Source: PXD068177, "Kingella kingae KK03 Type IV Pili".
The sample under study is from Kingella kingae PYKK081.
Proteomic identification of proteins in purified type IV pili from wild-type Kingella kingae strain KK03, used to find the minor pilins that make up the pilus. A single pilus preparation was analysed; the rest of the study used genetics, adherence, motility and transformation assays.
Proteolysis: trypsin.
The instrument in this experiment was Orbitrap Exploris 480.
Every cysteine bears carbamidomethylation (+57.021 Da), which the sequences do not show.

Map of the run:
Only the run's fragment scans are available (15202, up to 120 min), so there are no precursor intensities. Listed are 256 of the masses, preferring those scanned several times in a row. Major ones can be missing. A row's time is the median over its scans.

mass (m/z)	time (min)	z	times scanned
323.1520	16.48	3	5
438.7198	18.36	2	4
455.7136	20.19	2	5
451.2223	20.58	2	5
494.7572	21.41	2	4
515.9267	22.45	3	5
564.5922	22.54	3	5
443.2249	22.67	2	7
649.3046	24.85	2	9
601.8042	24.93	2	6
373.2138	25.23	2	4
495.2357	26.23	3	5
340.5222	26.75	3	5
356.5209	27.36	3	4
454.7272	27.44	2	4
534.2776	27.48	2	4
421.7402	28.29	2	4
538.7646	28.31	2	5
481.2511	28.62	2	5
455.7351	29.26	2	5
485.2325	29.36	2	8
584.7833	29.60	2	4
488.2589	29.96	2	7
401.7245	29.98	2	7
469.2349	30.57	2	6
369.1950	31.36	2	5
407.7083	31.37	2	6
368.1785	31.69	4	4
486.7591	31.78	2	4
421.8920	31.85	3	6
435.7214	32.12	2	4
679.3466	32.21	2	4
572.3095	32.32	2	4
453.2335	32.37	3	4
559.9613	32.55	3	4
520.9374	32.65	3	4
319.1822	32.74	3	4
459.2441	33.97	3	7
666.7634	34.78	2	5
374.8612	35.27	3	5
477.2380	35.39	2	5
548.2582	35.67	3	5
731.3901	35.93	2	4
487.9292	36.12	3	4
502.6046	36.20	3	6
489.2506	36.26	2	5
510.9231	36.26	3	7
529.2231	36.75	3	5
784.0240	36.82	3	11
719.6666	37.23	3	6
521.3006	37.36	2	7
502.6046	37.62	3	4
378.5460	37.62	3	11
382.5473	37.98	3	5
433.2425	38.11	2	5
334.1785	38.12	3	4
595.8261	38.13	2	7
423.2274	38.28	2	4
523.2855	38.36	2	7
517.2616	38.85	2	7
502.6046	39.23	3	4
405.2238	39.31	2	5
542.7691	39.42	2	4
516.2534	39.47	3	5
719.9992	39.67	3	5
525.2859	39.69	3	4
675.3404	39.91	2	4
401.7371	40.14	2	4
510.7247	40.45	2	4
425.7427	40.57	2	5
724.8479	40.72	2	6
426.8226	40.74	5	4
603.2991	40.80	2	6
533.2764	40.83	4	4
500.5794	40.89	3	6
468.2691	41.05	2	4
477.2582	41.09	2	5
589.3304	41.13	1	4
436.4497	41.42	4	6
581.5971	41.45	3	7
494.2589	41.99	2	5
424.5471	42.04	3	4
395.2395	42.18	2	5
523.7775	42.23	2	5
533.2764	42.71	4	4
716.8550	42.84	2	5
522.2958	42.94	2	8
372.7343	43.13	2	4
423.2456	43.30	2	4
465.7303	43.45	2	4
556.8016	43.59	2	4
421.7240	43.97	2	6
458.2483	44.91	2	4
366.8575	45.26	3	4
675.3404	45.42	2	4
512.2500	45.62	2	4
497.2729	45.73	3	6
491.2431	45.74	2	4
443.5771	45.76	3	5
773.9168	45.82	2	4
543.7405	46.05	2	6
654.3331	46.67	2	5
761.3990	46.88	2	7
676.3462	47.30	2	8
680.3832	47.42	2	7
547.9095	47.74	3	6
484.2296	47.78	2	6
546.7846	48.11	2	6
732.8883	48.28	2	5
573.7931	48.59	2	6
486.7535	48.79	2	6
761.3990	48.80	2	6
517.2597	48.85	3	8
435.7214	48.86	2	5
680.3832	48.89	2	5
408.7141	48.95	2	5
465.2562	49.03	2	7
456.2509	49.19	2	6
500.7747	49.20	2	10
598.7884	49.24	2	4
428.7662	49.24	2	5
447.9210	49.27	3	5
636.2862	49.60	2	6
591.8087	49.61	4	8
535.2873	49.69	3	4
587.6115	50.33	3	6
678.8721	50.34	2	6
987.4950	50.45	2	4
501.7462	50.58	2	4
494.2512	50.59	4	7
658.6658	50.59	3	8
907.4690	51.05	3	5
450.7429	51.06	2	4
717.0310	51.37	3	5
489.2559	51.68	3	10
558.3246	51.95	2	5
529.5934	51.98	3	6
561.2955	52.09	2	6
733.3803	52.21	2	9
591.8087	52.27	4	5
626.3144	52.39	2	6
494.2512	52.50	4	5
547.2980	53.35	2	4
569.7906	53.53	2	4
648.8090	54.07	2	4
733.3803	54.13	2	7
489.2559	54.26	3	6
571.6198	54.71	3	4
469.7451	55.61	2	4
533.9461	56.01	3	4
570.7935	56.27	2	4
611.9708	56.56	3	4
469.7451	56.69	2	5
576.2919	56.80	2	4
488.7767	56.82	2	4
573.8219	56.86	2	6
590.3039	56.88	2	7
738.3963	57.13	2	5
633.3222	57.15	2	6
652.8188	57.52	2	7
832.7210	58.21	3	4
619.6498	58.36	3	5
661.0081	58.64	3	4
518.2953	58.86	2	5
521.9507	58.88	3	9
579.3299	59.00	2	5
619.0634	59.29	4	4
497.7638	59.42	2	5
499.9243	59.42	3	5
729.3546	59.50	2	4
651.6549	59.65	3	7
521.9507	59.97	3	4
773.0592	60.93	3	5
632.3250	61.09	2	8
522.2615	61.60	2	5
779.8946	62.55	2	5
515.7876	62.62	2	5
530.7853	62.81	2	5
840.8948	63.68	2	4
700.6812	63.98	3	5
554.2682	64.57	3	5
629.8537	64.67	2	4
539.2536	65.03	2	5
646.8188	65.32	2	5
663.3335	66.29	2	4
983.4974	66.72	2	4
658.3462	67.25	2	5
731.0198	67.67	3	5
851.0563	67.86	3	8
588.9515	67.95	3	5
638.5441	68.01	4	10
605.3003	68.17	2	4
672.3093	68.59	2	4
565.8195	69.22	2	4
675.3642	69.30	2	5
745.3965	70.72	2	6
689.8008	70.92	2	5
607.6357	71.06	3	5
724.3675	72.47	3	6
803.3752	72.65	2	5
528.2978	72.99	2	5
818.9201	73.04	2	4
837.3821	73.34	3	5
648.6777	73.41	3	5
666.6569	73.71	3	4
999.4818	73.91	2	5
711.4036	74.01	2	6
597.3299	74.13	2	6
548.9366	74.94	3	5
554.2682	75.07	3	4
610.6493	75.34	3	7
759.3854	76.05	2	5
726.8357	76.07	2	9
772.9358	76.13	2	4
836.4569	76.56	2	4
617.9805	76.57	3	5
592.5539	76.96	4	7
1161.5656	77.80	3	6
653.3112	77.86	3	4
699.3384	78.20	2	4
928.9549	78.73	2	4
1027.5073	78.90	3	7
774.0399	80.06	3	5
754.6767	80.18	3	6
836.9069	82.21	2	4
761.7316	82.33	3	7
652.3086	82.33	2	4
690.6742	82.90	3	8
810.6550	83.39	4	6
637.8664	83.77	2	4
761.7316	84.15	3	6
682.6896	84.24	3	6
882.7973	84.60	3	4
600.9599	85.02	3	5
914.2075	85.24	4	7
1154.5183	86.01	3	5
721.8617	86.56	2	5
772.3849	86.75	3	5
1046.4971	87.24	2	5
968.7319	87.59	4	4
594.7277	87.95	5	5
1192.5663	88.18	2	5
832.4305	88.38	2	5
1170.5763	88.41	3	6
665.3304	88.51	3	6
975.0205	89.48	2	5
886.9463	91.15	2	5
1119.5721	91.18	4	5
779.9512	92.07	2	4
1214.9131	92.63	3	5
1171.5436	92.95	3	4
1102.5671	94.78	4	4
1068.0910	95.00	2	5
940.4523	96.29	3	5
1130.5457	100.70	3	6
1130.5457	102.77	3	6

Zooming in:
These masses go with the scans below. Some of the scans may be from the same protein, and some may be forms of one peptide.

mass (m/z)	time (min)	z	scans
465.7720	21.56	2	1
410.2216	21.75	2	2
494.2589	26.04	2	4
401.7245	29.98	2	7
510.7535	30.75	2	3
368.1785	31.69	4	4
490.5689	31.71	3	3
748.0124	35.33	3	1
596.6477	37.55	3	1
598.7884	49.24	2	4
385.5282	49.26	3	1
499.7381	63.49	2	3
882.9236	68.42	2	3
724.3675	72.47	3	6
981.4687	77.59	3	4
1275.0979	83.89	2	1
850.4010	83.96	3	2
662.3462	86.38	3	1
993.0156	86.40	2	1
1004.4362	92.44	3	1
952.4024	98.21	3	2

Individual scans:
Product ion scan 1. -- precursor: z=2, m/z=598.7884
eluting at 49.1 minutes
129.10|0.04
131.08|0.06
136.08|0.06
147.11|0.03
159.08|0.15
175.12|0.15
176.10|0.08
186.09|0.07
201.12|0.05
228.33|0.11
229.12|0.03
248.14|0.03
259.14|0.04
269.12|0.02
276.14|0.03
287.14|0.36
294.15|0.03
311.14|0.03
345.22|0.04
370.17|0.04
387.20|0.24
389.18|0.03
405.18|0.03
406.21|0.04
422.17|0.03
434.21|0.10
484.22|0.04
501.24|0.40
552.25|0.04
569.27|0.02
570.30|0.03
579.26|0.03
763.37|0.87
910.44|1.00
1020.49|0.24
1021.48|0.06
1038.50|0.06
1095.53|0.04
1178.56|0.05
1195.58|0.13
Proposed peptide: TGQFYVNPDR, probability 99%
From: PilC2 (pilC2, B6SE68)
Annotated peaks:
y1 175.12
y3 387.20
y4 501.24
y6 763.37
y7 910.44
y8 1038.50
b2 159.08
b3 287.14
b4 434.21
y3-17 370.17
y4-17 484.22
y8-18 1020.49
y8-17 1021.48
b3-18 269.12
b5-18 579.26
a2 131.08
a3 259.14
a4 406.21
GQ internal 186.09
QF-28 internal 248.14
QF internal 276.14
FY internal 311.14
imm(Y) 136.08

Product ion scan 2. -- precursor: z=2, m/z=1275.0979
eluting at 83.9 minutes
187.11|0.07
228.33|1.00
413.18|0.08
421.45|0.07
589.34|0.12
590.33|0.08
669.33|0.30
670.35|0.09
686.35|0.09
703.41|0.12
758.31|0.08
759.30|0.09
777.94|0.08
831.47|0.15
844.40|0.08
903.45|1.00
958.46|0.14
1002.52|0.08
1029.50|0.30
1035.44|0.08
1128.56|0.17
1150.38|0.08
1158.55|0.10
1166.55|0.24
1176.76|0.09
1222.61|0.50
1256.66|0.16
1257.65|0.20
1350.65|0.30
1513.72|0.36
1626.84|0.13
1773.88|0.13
Proposed peptide: ESPSNNFFLYQGYVPHPYAYR, probability 90%
From: PilC2 (pilC2, B6SE68)
Annotated peaks:
y5 669.33
y7 903.45
y8 1002.52
y10 1222.61
y11 1350.65
y12 1513.72
y14 1773.88
y19-17^2+ 1158.55
b7-18 758.31
b7-17 759.30
PSNN internal 413.18

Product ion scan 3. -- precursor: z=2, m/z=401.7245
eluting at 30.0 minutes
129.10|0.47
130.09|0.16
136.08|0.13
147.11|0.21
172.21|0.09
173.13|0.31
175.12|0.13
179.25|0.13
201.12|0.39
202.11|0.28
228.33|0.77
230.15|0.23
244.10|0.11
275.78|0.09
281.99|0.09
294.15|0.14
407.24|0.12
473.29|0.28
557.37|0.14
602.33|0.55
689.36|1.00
Proposed peptide: LSEANIR, probability 95%
From: PilC2 (pilC2, B6SE68)
Annotated peaks:
y1 175.12
y4 473.29
y5 602.33
y6 689.36
b2 201.12
a2 173.13

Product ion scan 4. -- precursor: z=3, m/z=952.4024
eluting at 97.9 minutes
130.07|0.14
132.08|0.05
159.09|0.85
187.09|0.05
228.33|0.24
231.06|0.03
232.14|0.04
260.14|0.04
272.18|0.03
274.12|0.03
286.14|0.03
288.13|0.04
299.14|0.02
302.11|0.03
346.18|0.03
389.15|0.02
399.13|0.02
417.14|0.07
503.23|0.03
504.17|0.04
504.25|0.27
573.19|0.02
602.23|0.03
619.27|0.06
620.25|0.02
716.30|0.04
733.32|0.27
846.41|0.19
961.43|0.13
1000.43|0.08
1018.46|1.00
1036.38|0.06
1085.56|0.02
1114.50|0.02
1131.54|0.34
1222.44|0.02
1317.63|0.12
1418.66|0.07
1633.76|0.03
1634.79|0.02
Proposed peptide: DDWSSGSDWWSGATWLGDINDGTNGR, probability 99%
From: PilC2 (pilC2, B6SE68)
Annotated peaks:
y2 232.14
y3 346.18
y5 504.25
y6 619.27
y7 733.32
y8 846.41
y9 961.43
y10 1018.46
y11 1131.54
y12 1317.63
y13 1418.66
y16 1633.76
b2 231.06
b3 417.14
b4 504.17
b9 1036.38
b10 1222.44
y7-17 716.30
y10-18 1000.43
y11-17 1114.50
b3-18 399.13
b5-18 573.19
a3 389.15
TW-28 internal 260.14
WS internal 274.12
LGD internal 286.14
TW internal 288.13
DW internal 302.11
imm(W) 159.09

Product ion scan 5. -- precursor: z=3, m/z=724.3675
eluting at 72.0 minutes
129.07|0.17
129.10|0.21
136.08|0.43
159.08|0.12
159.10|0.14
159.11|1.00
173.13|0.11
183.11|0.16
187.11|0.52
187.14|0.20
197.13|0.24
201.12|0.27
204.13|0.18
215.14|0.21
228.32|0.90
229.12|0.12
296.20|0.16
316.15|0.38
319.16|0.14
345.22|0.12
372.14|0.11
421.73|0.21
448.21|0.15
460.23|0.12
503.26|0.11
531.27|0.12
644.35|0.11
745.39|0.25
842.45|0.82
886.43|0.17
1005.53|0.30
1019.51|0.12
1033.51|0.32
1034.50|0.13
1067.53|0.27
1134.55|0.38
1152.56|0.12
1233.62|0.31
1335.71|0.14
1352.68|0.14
Proposed peptide: VLPHDYAVDGVYPTLANNGR, probability 90%
From: PilC2 (pilC2, B6SE68)
Annotated peaks:
y4 460.23
y6 644.35
y7 745.39
y8 842.45
y8^2+ 421.73
y9 1005.53
y9^2+ 503.26
b10 1067.53
imm(Y) 136.08

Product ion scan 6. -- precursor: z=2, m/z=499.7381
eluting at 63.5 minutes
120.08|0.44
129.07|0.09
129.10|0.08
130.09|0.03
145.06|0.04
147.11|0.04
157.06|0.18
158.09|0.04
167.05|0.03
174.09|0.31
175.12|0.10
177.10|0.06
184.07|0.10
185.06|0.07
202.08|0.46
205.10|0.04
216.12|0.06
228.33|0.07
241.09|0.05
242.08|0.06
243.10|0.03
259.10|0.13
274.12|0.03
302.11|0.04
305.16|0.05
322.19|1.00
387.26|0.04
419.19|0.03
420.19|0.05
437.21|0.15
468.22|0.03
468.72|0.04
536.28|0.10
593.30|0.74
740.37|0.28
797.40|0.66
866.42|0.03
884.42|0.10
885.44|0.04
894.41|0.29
Proposed peptide: NSGFGVDFR, probability 99%
From: PilC2 (pilC2, B6SE68)
Annotated peaks:
y1 175.12
y2 322.19
y3 437.21
y4 536.28
y5 593.30
y6 740.37
y7 797.40
y8 884.42
b2 202.08
b3 259.10
y1-17 158.09
y2-17 305.16
y3-17 420.19
y8-18 866.42
b2-18 184.07
b2-17 185.06
b3-18 241.09
b3-17 242.08
a2 174.09
SG internal 145.06
GF-28 internal 177.10
GF internal 205.10
FGVD internal 419.19
imm(F) 120.08

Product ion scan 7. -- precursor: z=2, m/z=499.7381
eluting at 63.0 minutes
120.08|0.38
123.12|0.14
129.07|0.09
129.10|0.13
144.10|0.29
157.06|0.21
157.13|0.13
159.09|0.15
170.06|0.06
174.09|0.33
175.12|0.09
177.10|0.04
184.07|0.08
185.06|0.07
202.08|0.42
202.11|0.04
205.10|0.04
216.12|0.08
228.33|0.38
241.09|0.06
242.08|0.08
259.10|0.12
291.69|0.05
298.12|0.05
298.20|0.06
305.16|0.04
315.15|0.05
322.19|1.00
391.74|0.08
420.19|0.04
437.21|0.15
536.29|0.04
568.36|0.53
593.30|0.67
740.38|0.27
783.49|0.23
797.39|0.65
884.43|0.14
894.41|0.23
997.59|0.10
The same precursor as scan 6. The peaks in common include scan 6's y1, y2, y3, y4, y5, y6, y7 and y8.
Proposed peptide: NSGFGVDFR, probability 99%
From: PilC2 (pilC2, B6SE68)
Annotated peaks:
y1 175.12
y2 322.19
y3 437.21
y4 536.29
y5 593.30
y6 740.38
y7 797.39
y8 884.43
b2 202.08
b3 259.10
y2-17 305.16
y3-17 420.19
b2-18 184.07
b2-17 185.06
b3-18 241.09
b3-17 242.08
a2 174.09
GF-28 internal 177.10
GF internal 205.10
imm(F) 120.08

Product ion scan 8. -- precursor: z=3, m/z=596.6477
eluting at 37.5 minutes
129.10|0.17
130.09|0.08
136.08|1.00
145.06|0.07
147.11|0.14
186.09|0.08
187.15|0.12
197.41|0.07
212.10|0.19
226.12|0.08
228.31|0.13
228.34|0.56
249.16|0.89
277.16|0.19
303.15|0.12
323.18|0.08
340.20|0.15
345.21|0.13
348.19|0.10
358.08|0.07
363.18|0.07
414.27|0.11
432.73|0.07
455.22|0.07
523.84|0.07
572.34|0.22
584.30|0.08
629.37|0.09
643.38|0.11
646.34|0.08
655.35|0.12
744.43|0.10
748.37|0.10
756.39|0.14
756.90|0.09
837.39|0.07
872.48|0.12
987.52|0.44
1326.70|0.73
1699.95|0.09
Proposed peptide: YIANPNKDGATATGPAVK, probability 99%
From: PilC2 (pilC2, B6SE68)
Annotated peaks:
y1 147.11
y4 414.27
y6 572.34
y7 643.38
y8 744.43
y10 872.48
y11 987.52
y14 1326.70
y16^2+ 756.39
b2 277.16
b3 348.19
y1-18 129.10
y1-17 130.09
a2 249.16
AN internal 186.09
NP internal 212.10
GPA internal 226.12
PNK internal 340.20
PNKD internal 455.22
imm(Y) 136.08

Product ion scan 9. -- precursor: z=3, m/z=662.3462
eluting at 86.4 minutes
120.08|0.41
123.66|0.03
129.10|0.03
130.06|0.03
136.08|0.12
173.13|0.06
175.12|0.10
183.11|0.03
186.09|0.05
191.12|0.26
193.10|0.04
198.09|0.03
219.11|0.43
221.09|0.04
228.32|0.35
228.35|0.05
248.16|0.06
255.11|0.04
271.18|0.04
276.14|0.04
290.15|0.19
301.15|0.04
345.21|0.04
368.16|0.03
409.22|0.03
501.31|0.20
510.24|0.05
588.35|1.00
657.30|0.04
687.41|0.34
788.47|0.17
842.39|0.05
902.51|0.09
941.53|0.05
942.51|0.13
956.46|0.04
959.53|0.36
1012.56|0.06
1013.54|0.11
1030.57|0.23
Proposed peptide: FAAFGYANIAGNTVSGGVLR, probability 99%
From: PilC2 (pilC2, B6SE68)
Annotated peaks:
y1 175.12
y5 501.31
y6 588.35
y7 687.41
y8 788.47
y9 902.51
y10 959.53
y11 1030.57
b2 219.11
b3 290.15
b6 657.30
b8 842.39
y2-17 271.18
y10-18 941.53
y10-17 942.51
y11-18 1012.56
y11-17 1013.54
a2 191.12
AN internal 186.09
GY-28 internal 193.10
GY internal 221.09
AFG internal 276.14
VSGG internal 301.15
FGY internal 368.16
imm(F) 120.08
imm(Y) 136.08

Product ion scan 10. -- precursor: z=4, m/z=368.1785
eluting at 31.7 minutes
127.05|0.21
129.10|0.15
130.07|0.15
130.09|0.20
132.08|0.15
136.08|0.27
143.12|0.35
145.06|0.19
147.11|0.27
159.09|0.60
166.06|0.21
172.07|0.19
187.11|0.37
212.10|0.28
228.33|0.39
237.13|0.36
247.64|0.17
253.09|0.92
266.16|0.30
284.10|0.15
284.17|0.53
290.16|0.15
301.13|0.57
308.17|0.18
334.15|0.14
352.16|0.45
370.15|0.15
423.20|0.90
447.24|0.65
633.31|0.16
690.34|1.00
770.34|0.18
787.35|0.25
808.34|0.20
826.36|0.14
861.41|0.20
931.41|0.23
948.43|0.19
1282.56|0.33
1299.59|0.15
Proposed peptide: AVHDVSGNGWYHK, probability 99%
From: PilC2 (pilC2, B6SE68)
Annotated peaks:
y1 147.11
y2 284.17
y3 447.24
y4 633.31
y5 690.34
y7 861.41
y8 948.43
y11 1299.59
b3 308.17
b4 423.20
b4^2+ 212.10
y1-18 129.10
y1-17 130.09
y2-18 266.16
y6-17 787.35
y8-17 931.41
y11-17 1282.56
b3-18 290.16
a2 143.12
SG-18 internal 127.05
SG internal 145.06
GN internal 172.07
VS internal 187.11
VH internal 237.13
HD internal 253.09
YH internal 301.13
VHD internal 352.16
imm(Y) 136.08
imm(W) 159.09

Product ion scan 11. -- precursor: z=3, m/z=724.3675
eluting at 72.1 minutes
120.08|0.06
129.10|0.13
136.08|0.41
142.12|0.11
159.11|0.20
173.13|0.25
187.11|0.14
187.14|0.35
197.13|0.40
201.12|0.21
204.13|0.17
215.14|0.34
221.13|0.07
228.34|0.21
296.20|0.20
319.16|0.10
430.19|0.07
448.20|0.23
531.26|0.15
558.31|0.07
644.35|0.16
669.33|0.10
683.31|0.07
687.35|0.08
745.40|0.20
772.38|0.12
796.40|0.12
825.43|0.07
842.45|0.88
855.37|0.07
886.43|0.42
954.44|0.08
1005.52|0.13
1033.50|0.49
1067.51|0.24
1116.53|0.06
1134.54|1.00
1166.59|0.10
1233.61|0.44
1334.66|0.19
Same precursor as scan 5 and at about the same time. Shared peaks include that scan's b10, y6, y7, y8 and y9.
Proposed peptide: VLPHDYAVDGVYPTLANNGR, probability 90%
From: PilC2 (pilC2, B6SE68)
Annotated peaks:
y5 531.26
y6 644.35
y7 745.40
y8 842.45
y9 1005.52
b7 796.40
b10 1067.51
b11 1166.59
PHDYAV internal 683.31
imm(Y) 136.08

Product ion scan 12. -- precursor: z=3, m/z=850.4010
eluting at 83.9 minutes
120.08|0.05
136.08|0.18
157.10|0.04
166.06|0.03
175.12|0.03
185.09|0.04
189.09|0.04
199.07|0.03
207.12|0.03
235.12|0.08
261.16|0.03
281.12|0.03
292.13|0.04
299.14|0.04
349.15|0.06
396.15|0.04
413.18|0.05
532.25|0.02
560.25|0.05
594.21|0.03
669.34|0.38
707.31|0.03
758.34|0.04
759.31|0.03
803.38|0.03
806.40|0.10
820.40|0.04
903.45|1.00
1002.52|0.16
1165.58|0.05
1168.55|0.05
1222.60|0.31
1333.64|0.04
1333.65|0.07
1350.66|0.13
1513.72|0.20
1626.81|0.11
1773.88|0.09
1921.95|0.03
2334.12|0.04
The same neutral mass as scan 2, in a different charge state and at about the same time. The peaks in common include scan 2's y5, y7, y8, y10, y11, y12 and y14.
Proposed peptide: ESPSNNFFLYQGYVPHPYAYR, probability 99%
From: PilC2 (pilC2, B6SE68)
Annotated peaks:
y1 175.12
y5 669.34
y6 806.40
y7 903.45
y8 1002.52
y9 1165.58
y10 1222.60
y11 1350.66
y12 1513.72
y13 1626.81
y14 1773.88
y11-17 1333.64
b2-18 199.07
a2 189.09
SP-28 internal 157.10
SP internal 185.09
PH-28 internal 207.12
PH internal 235.12
FL internal 261.16
PSN-18 internal 281.12
YQ internal 292.13
PSN internal 299.14
YQG internal 349.15
PSNN internal 413.18
PSNNF internal 560.25
PSNNFF internal 707.31
imm(F) 120.08
imm(Y) 136.08

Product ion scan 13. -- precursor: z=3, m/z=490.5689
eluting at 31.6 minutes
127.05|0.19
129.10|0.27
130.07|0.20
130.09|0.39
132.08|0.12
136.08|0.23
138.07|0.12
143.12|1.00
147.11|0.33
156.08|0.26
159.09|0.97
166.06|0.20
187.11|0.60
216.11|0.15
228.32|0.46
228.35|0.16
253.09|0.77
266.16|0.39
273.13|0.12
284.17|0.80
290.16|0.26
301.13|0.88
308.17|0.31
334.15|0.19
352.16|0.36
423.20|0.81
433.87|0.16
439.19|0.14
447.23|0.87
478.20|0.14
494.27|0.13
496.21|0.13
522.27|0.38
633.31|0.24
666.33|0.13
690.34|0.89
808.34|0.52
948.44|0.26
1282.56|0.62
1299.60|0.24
Same neutral mass as scan 10, at another charge and at about the same time. Recurring here: scan 10's b4, y1, y2, y3, y4, y5, y8 and y11.
Proposed peptide: AVHDVSGNGWYHK, probability 99%
From: PilC2 (pilC2, B6SE68)
Annotated peaks:
y1 147.11
y2 284.17
y3 447.23
y4 633.31
y5 690.34
y8 948.44
y11 1299.60
y11^3+ 433.87
b3 308.17
b4 423.20
b5 522.27
b7 666.33
y1-18 129.10
y1-17 130.09
y2-18 266.16
y11-17 1282.56
b3-18 290.16
a2 143.12
a5 494.27
VS internal 187.11
HD internal 253.09
YH-28 internal 273.13
YH internal 301.13
VHD internal 352.16
HDVS internal 439.19
imm(Y) 136.08
imm(W) 159.09

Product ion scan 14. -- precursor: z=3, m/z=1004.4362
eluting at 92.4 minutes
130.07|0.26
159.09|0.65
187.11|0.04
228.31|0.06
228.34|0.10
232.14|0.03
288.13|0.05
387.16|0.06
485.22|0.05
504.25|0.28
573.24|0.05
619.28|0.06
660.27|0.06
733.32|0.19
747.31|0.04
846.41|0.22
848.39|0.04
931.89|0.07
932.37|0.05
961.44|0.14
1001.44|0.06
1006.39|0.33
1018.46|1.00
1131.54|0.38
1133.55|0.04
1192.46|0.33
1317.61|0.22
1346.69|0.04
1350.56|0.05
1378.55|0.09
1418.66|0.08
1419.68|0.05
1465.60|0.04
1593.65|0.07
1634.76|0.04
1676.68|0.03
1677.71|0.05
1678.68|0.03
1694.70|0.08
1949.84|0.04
Compared with scan 4, the neutral mass is about 156.10 Da heavier. The peaks in common include scan 4's y6, y7, y8, y9, y10, y11, y12 and y13. Shifted by that mass: scan 4's b2 to 387.16 (b3 here), b3 to 573.24 (b4 here), b4 to 660.27 (b5 here), b9 to 1192.46 (b10 here), b10 to 1378.55 (b11 here).
Proposed peptide: RDDWSSGSDWWSGATWLGDINDGTNGR, probability 99%
From: PilC2 (pilC2, B6SE68)
Annotated peaks:
y2 232.14
y5 504.25
y6 619.28
y7 733.32
y8 846.41
y9 961.44
y10 1018.46
y11 1131.54
y12 1317.61
y13 1418.66
b3 387.16
b4 573.24
b5 660.27
b6 747.31
b9 1006.39
b10 1192.46
b11 1378.55
b12 1465.60
b14 1593.65
b15 1694.70
y10-17 1001.44
b15-18 1676.68
b16-18^2+ 931.89
b16-17^2+ 932.37
TW internal 288.13
imm(W) 159.09

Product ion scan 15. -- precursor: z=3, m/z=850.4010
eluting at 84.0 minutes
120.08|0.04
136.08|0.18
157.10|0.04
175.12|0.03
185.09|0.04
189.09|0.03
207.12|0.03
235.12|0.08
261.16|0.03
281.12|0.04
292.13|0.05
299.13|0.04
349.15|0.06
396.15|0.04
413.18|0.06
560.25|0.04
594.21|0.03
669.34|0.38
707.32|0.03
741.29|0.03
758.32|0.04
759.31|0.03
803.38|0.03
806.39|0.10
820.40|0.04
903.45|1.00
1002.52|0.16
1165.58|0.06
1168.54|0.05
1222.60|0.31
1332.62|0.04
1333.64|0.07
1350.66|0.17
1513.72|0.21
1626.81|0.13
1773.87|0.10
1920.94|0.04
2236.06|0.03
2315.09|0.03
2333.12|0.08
The same precursor as scan 12 and at about the same time. The peaks in common include that scan's y7, y8, y9, y10, y11, y12, y13 and y14.
Proposed peptide: ESPSNNFFLYQGYVPHPYAYR, probability 99%
From: PilC2 (pilC2, B6SE68)
Annotated peaks:
y1 175.12
y5 669.34
y6 806.39
y7 903.45
y8 1002.52
y9 1165.58
y10 1222.60
y11 1350.66
y12 1513.72
y13 1626.81
y14 1773.87
y15 1920.94
y18 2236.06
y19 2333.12
y11-17 1333.64
y19-18 2315.09
a2 189.09
SP-28 internal 157.10
SP internal 185.09
PH-28 internal 207.12
PH internal 235.12
FL internal 261.16
PSN-18 internal 281.12
YQ internal 292.13
PSN internal 299.13
YQG internal 349.15
PSNN internal 413.18
PSNNF internal 560.25
PSNNFF internal 707.32
imm(F) 120.08
imm(Y) 136.08

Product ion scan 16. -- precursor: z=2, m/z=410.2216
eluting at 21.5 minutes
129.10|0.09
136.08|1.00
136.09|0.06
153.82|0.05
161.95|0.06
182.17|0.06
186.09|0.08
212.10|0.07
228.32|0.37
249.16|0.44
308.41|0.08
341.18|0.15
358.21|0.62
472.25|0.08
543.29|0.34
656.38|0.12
Proposed peptide: YIANPNK, probability 99%
From: PilC2 (pilC2, B6SE68)
Annotated peaks:
y3 358.21
y4 472.25
y5 543.29
y6 656.38
y1-18 129.10
y3-17 341.18
a2 249.16
AN internal 186.09
NP internal 212.10
imm(Y) 136.08

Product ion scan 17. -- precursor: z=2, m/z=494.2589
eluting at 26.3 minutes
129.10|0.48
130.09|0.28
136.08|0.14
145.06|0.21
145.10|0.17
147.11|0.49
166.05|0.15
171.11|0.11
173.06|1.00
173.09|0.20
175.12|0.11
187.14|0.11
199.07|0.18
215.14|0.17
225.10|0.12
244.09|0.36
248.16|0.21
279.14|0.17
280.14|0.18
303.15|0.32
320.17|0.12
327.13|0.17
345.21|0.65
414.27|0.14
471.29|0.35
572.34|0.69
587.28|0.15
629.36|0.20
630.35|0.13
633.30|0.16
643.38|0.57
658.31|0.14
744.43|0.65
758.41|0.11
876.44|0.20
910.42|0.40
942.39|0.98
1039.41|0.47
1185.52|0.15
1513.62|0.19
Against scan 8, the neutral mass is about 800.42 Da lighter. Recurring here: scan 8's y1, y4, y6, y7 and y8.
Proposed peptide: DGATATGPAVK, probability 99%
From: PilC2 (pilC2, B6SE68)
Annotated peaks:
y1 147.11
y4 414.27
y5 471.29
y6 572.34
y7 643.38
y8 744.43
b2 173.06
b3 244.09
y1-18 129.10
y1-17 130.09
b4-18 327.13
a2 145.06
AT-28 internal 145.10
AV internal 171.11
AT internal 173.09

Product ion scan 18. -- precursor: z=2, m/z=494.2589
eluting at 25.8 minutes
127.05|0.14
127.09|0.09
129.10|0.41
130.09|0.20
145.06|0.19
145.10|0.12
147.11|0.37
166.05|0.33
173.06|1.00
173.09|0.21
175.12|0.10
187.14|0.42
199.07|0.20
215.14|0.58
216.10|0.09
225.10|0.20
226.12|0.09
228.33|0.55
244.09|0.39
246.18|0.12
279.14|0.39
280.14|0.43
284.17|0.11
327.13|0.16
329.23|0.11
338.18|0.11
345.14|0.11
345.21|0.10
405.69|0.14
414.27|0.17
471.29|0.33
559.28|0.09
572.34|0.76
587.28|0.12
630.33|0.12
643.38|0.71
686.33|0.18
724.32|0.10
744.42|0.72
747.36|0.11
Same precursor as scan 17. Shared peaks include scan 17's b2, b3, y1, y4, y5, y6, y7 and y8.
Proposed peptide: DGATATGPAVK, probability 99%
From: PilC2 (pilC2, B6SE68)
Annotated peaks:
y1 147.11
y2 246.18
y4 414.27
y5 471.29
y6 572.34
y7 643.38
y8 744.42
b2 173.06
b3 244.09
b4 345.14
y1-18 129.10
y1-17 130.09
b4-18 327.13
b9-18 724.32
a2 145.06
a3 216.10
AT-28 internal 145.10
AT internal 173.09
GPA internal 226.12

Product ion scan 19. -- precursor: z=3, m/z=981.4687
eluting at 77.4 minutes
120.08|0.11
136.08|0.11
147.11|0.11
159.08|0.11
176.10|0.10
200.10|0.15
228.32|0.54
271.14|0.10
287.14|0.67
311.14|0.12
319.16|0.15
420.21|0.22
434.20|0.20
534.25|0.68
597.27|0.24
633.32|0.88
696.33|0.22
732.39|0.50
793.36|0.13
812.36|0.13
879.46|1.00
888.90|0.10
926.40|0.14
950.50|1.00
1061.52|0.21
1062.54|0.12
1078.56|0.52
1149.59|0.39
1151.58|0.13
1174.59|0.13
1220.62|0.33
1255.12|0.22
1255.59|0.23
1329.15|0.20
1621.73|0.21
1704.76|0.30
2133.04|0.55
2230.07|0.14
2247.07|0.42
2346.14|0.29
Relative to scan 1, the neutral mass is about 1745.82 Da heavier. Shared peaks include that scan's b2, b3 and b4. Moved by the same mass: that scan's y3 to 2133.04 (y20 here), y4 to 2247.07 (y21 here).
Proposed peptide: TGQFYVNPDRNAEETAAQAFVVNTGDK, probability 99%
From: PilC2 (pilC2, B6SE68)
Annotated peaks:
y1 147.11
y3 319.16
y4 420.21
y5 534.25
y6 633.32
y7 732.39
y8 879.46
y9 950.50
y10 1078.56
y11 1149.59
y12 1220.62
y20 2133.04
y21 2247.07
y22 2346.14
y23^2+ 1255.12
b2 159.08
b3 287.14
b4 434.20
b5 597.27
b6 696.33
b14 1621.73
y10-17 1061.52
b7-17 793.36
b15-18 1704.76
b16-17^2+ 888.90
AQ internal 200.10
AAQ internal 271.14
FY internal 311.14
imm(F) 120.08
imm(Y) 136.08

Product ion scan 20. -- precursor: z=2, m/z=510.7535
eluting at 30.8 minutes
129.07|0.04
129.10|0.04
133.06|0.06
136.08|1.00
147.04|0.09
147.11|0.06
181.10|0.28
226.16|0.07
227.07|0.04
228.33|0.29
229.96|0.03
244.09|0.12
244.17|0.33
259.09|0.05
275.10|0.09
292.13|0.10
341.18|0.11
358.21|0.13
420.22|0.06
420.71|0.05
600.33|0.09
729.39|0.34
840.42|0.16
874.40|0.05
Proposed peptide: YQEEINPK, probability 99%
From: PilC2 (pilC2, B6SE68)
Annotated peaks:
y1 147.11
y2 244.17
y3 358.21
y5 600.33
y6 729.39
b2 292.13
b7 874.40
y1-18 129.10
y2-18 226.16
y3-17 341.18
y7-17 840.42
y7-18^2+ 420.22
y7-17^2+ 420.71
b2-17 275.10
EE internal 259.09
imm(Y) 136.08

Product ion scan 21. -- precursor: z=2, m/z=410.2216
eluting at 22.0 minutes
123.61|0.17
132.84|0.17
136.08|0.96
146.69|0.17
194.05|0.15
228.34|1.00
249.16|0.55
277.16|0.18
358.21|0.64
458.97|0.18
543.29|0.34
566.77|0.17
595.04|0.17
Proposed peptide: unidentified

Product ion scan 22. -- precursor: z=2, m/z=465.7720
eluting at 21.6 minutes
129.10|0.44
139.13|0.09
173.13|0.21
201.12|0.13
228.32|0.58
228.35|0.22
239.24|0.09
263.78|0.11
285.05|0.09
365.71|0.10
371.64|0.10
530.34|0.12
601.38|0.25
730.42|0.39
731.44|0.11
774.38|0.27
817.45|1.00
Against scan 3, this peptide measures about 128.10 Da heavier. The peaks in common include scan 3's b2. Moved by the same mass: that scan's y4 to 601.38 (y5 here), y5 to 730.42 (y6 here), y6 to 817.45 (y7 here).
Proposed peptide: LSEANIRK, probability 99%
From: PilC2 (pilC2, B6SE68)
Annotated peaks:
y4 530.34
y5 601.38
y6 730.42
y6^2+ 365.71
y7 817.45
b2 201.12
y1-18 129.10
a2 173.13

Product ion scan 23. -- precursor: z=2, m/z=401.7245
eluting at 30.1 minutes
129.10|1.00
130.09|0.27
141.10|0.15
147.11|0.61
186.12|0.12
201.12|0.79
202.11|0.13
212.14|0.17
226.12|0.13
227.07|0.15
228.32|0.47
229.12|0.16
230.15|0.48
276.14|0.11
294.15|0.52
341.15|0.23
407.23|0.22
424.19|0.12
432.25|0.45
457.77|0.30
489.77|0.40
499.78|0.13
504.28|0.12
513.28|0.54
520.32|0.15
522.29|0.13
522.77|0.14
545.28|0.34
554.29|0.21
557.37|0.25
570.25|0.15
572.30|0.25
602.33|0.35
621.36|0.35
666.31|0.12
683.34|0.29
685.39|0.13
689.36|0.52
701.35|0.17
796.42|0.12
The same precursor as scan 3 and at about the same time. The peaks in common include scan 3's b2, y5 and y6.
Proposed peptide: LSEANIR, probability 70%
From: PilC2 (pilC2, B6SE68), if the peptide is right
Annotated peaks:
y5 602.33
y6 689.36
b2 201.12

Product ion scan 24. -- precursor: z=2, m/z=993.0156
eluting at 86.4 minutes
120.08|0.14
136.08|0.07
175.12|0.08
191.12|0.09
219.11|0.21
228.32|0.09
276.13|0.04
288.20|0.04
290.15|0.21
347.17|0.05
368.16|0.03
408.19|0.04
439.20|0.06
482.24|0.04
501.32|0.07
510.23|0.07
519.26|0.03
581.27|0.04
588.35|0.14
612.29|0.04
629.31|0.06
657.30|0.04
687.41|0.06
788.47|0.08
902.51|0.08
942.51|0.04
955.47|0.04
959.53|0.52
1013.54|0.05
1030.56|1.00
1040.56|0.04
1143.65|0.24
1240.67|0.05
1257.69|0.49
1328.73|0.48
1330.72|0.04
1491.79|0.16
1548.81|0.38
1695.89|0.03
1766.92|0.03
Same neutral mass as scan 9, in a different charge state and at about the same time. Recurring here: scan 9's y1, y5, y6, y7, y8, y9, y10 and y11.
Proposed peptide: FAAFGYANIAGNTVSGGVLR, probability 99%
From: PilC2 (pilC2, B6SE68)
Annotated peaks:
y1 175.12
y2 288.20
y5 501.32
y6 588.35
y7 687.41
y8 788.47
y9 902.51
y10 959.53
y11 1030.56
y12 1143.65
y13 1257.69
y14 1328.73
y15 1491.79
y16 1548.81
y17 1695.89
y18 1766.92
b2 219.11
b3 290.15
b6 657.30
b9 955.47
y11-17 1013.54
y13-17 1240.67
a2 191.12
a6 629.31
AFG internal 276.13
AAFG internal 347.17
FGY internal 368.16
AFGY internal 439.20
imm(F) 120.08
imm(Y) 136.08

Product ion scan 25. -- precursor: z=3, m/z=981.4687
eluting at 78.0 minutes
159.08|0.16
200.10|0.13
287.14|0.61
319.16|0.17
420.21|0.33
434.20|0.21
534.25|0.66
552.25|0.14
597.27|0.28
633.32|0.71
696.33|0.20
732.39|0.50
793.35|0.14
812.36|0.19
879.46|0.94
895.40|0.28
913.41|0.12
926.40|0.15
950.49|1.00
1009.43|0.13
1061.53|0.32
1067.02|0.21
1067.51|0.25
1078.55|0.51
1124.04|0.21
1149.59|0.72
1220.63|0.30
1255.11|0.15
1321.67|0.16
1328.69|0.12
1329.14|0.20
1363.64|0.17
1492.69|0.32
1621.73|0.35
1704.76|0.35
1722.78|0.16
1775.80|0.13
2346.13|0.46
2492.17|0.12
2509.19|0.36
Same precursor as scan 19. Shared peaks include that scan's y7, y8, y9, y10, y11, y12, y22 and y23^2+.
Proposed peptide: TGQFYVNPDRNAEETAAQAFVVNTGDK, probability 99%
From: PilC2 (pilC2, B6SE68)
Annotated peaks:
y3 319.16
y4 420.21
y5 534.25
y6 633.32
y7 732.39
y8 879.46
y9 950.49
y10 1078.55
y11 1149.59
y12 1220.63
y13 1321.67
y21^2+ 1124.04
y22 2346.13
y23 2509.19
y23^2+ 1255.11
b2 159.08
b3 287.14
b4 434.20
b5 597.27
b6 696.33
b12 1363.64
b13 1492.69
b14 1621.73
b15 1722.78
y10-17 1061.53
y23-17 2492.17
b7-17 793.35
b15-18 1704.76
b16-18 1775.80
AQ internal 200.10

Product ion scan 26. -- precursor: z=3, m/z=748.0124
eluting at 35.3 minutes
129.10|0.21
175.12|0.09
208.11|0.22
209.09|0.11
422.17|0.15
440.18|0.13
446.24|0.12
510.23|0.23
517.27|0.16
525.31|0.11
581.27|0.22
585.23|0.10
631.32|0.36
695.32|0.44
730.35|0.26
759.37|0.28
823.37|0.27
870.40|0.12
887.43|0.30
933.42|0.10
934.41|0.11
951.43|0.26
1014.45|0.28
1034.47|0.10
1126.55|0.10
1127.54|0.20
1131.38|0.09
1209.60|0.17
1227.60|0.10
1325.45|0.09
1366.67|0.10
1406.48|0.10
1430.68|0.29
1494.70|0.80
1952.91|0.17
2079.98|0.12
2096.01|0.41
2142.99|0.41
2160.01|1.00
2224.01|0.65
Proposed peptide: QPSGSYKPEGLM[Oxidation]QQNASTM[Oxidation]R, probability 90%
From: PilC2 (pilC2, B6SE68)
Annotated peaks:
y1 175.12
y4 510.23
y5 581.27
y6 695.32
y7 823.37
y8 951.43
b19^2+ 1034.47
y4-64 446.24
y5-64 517.27
y6-64 631.32
y7-64 759.37
y8-64 887.43
y8-18 933.42
y8-17 934.41
y13-64 1430.68
y18-64 1952.91
b2-18 208.11
b2-17 209.09
b5-17 440.18
b7-18 730.35
b10-17 1014.45
b11-18 1126.55
b11-17 1127.54
b12-64 1227.60

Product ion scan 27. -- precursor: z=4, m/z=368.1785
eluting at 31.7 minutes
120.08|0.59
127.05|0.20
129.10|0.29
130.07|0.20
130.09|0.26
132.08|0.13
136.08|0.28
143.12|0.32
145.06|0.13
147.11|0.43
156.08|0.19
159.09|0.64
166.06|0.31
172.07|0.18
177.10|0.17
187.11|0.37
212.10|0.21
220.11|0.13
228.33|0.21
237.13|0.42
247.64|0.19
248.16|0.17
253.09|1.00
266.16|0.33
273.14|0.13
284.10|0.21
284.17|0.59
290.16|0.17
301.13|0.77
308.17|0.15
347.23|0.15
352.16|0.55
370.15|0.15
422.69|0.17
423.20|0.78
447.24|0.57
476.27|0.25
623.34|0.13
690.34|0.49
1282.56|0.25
The same precursor as scan 10 and at about the same time. Shared peaks include that scan's b3, b4, b4^2+, y1, y2, y3 and y5.
Proposed peptide: AVHDVSGNGWYHK, probability 99%
From: PilC2 (pilC2, B6SE68)
Annotated peaks:
y1 147.11
y2 284.17
y3 447.24
y5 690.34
b3 308.17
b4 423.20
b4^2+ 212.10
y1-18 129.10
y1-17 130.09
y2-18 266.16
y7-17^2+ 422.69
y11-17 1282.56
b3-18 290.16
a2 143.12
SG-18 internal 127.05
SG internal 145.06
GN internal 172.07
VS internal 187.11
VH internal 237.13
HD internal 253.09
YH-28 internal 273.14
YH internal 301.13
VHD internal 352.16
imm(Y) 136.08
imm(W) 159.09

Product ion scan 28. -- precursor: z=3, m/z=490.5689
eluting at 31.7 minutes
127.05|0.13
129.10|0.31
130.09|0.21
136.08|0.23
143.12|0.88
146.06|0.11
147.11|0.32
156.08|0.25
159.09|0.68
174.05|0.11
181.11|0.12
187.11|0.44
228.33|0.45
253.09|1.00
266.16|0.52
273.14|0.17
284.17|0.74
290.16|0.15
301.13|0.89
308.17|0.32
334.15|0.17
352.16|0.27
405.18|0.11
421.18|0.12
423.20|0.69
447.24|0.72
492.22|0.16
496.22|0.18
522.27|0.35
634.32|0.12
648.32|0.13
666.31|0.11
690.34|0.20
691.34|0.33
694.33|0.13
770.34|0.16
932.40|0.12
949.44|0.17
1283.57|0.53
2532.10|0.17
Same precursor as scan 13 and at about the same time. Recurring here: that scan's b3, b4, b5, b7, y1, y2, y3 and y5.
Proposed peptide: AVHDVSGNGWYHK, probability 99%
From: PilC2 (pilC2, B6SE68)
Annotated peaks:
y1 147.11
y2 284.17
y3 447.24
y5 690.34
b3 308.17
b4 423.20
b5 522.27
b7 666.31
y1-18 129.10
y1-17 130.09
y2-18 266.16
b3-18 290.16
b7-18 648.32
a2 143.12
VS internal 187.11
HD internal 253.09
YH-28 internal 273.14
YH internal 301.13
VHD internal 352.16
imm(Y) 136.08
imm(W) 159.09

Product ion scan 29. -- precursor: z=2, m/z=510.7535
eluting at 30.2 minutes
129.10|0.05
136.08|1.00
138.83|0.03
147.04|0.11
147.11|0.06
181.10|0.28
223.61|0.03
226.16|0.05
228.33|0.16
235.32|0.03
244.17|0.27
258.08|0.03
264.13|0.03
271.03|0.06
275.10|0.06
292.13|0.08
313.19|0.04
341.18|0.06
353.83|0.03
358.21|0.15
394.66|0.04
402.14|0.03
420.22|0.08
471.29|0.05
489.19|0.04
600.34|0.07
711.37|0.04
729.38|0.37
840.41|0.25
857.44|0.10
The same precursor as scan 20. Shared peaks include scan 20's b2, y1, y2, y3, y5 and y6.
Proposed peptide: YQEEINPK, probability 99%
From: PilC2 (pilC2, B6SE68)
Annotated peaks:
y1 147.11
y2 244.17
y3 358.21
y4 471.29
y5 600.34
y6 729.38
y7 857.44
b2 292.13
y1-18 129.10
y2-18 226.16
y3-17 341.18
y6-18 711.37
y7-17 840.41
y7-18^2+ 420.22
b2-17 275.10
a2 264.13
imm(Y) 136.08

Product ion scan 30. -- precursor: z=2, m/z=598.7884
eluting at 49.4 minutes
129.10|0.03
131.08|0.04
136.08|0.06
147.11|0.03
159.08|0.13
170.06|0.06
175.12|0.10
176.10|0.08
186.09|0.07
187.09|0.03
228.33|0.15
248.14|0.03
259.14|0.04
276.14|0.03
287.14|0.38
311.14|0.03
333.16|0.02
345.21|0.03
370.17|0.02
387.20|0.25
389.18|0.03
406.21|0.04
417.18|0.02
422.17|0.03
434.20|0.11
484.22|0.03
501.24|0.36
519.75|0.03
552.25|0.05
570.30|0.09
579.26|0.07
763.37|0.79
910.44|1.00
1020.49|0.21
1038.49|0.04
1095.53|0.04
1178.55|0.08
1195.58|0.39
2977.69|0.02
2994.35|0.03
Same precursor as scan 1 and at about the same time. Shared peaks include scan 1's b2, b3, b4, y1, y3, y4, y6 and y7.
Proposed peptide: TGQFYVNPDR, probability 99%
From: PilC2 (pilC2, B6SE68)
Annotated peaks:
y1 175.12
y3 387.20
y4 501.24
y6 763.37
y7 910.44
y8^2+ 519.75
y9 1095.53
b2 159.08
b3 287.14
b4 434.20
y3-17 370.17
y4-17 484.22
y8-18 1020.49
b5-18 579.26
a2 131.08
a3 259.14
a4 406.21
GQ internal 186.09
QF-28 internal 248.14
QF internal 276.14
FY internal 311.14
GQF internal 333.16
imm(Y) 136.08

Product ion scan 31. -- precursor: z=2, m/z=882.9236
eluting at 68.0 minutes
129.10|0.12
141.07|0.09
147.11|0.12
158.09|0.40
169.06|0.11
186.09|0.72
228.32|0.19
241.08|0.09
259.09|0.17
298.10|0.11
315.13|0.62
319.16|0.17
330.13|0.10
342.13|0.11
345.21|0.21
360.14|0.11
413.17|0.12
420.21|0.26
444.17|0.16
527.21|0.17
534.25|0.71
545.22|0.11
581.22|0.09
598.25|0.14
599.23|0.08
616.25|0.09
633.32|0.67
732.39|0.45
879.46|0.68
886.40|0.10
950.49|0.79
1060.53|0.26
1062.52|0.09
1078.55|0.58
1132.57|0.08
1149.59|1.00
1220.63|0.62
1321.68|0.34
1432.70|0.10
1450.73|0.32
Relative to scan 19, the neutral mass is about 1177.55 Da lighter. Recurring here: scan 19's y5, y6, y7, y8, y9, y10, y11 and y12. Shifted by that mass: scan 19's b14 to 444.17 (b4 here).
Proposed peptide: NAEETAAQAFVVNTGDK, probability 99%
From: PilC2 (pilC2, B6SE68)
Annotated peaks:
y1 147.11
y3 319.16
y4 420.21
y5 534.25
y6 633.32
y7 732.39
y8 879.46
y9 950.49
y10 1078.55
y11 1149.59
y12 1220.63
y13 1321.68
y14 1450.73
b2 186.09
b3 315.13
b4 444.17
b5 545.22
b6 616.25
b9 886.40
y1-18 129.10
y10-18 1060.53
y11-17 1132.57
y14-18 1432.70
b2-17 169.06
b3-17 298.10
b5-18 527.21
b6-18 598.25
b6-17 599.23
a2 158.09
EE-18 internal 241.08
EE internal 259.09
AEE internal 330.13
EET-18 internal 342.13
EET internal 360.14

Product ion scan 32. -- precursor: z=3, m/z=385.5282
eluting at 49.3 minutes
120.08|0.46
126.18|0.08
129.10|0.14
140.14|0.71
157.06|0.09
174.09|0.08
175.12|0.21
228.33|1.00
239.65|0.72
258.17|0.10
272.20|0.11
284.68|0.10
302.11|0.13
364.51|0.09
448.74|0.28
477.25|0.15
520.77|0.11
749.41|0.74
Proposed peptide: NSGFGVDFRR, probability 99%
From: PilC2 (pilC2, B6SE68)
Annotated peaks:
y1 175.12
y3^2+ 239.65
y6 749.41
y7^2+ 448.74
y8^2+ 477.25
y9^2+ 520.77
a2 174.09
imm(F) 120.08

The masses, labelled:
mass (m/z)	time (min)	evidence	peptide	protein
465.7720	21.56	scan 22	LSEANIRK	pilC2
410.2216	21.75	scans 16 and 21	YIANPNK	pilC2
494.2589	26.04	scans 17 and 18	DGATATGPAVK	pilC2
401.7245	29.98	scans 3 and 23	LSEANIR	pilC2
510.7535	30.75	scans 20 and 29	YQEEINPK	pilC2
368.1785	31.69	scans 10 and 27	AVHDVSGNGWYHK	pilC2
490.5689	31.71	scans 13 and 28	AVHDVSGNGWYHK	pilC2
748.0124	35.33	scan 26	QPSGSYKPEGLM[Oxidation]QQNASTM[Oxidation]R	pilC2
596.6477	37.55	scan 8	YIANPNKDGATATGPAVK	pilC2
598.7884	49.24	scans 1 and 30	TGQFYVNPDR	pilC2
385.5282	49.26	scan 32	NSGFGVDFRR	pilC2
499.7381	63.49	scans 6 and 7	NSGFGVDFR	pilC2
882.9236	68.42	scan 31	NAEETAAQAFVVNTGDK	pilC2
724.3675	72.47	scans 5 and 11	VLPHDYAVDGVYPTLANNGR	pilC2
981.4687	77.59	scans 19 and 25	TGQFYVNPDRNAEETAAQAFVVNTGDK	pilC2
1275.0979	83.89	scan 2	ESPSNNFFLYQGYVPHPYAYR	pilC2
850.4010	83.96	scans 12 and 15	ESPSNNFFLYQGYVPHPYAYR	pilC2
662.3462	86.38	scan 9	FAAFGYANIAGNTVSGGVLR	pilC2
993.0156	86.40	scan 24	FAAFGYANIAGNTVSGGVLR	pilC2
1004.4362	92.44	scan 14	RDDWSSGSDWWSGATWLGDINDGTNGR	pilC2
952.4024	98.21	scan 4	DDWSSGSDWWSGATWLGDINDGTNGR	pilC2

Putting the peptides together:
- Scans 1, 2, 3, 4, 5, 6, 7, 8, 9, 10, 11, 12, 13, 14, 15, 16, 17, 18, 19, 20, 22, 24, 25, 26, 27, 28, 29, 30, 31 and 32: 18 peptides of PilC2 (pilC2, B6SE68). These scans cover residues 301-349, 386-408, 412-438, 469-508 and 513-565 of its 1502 residues. Scan 23 may belong here too.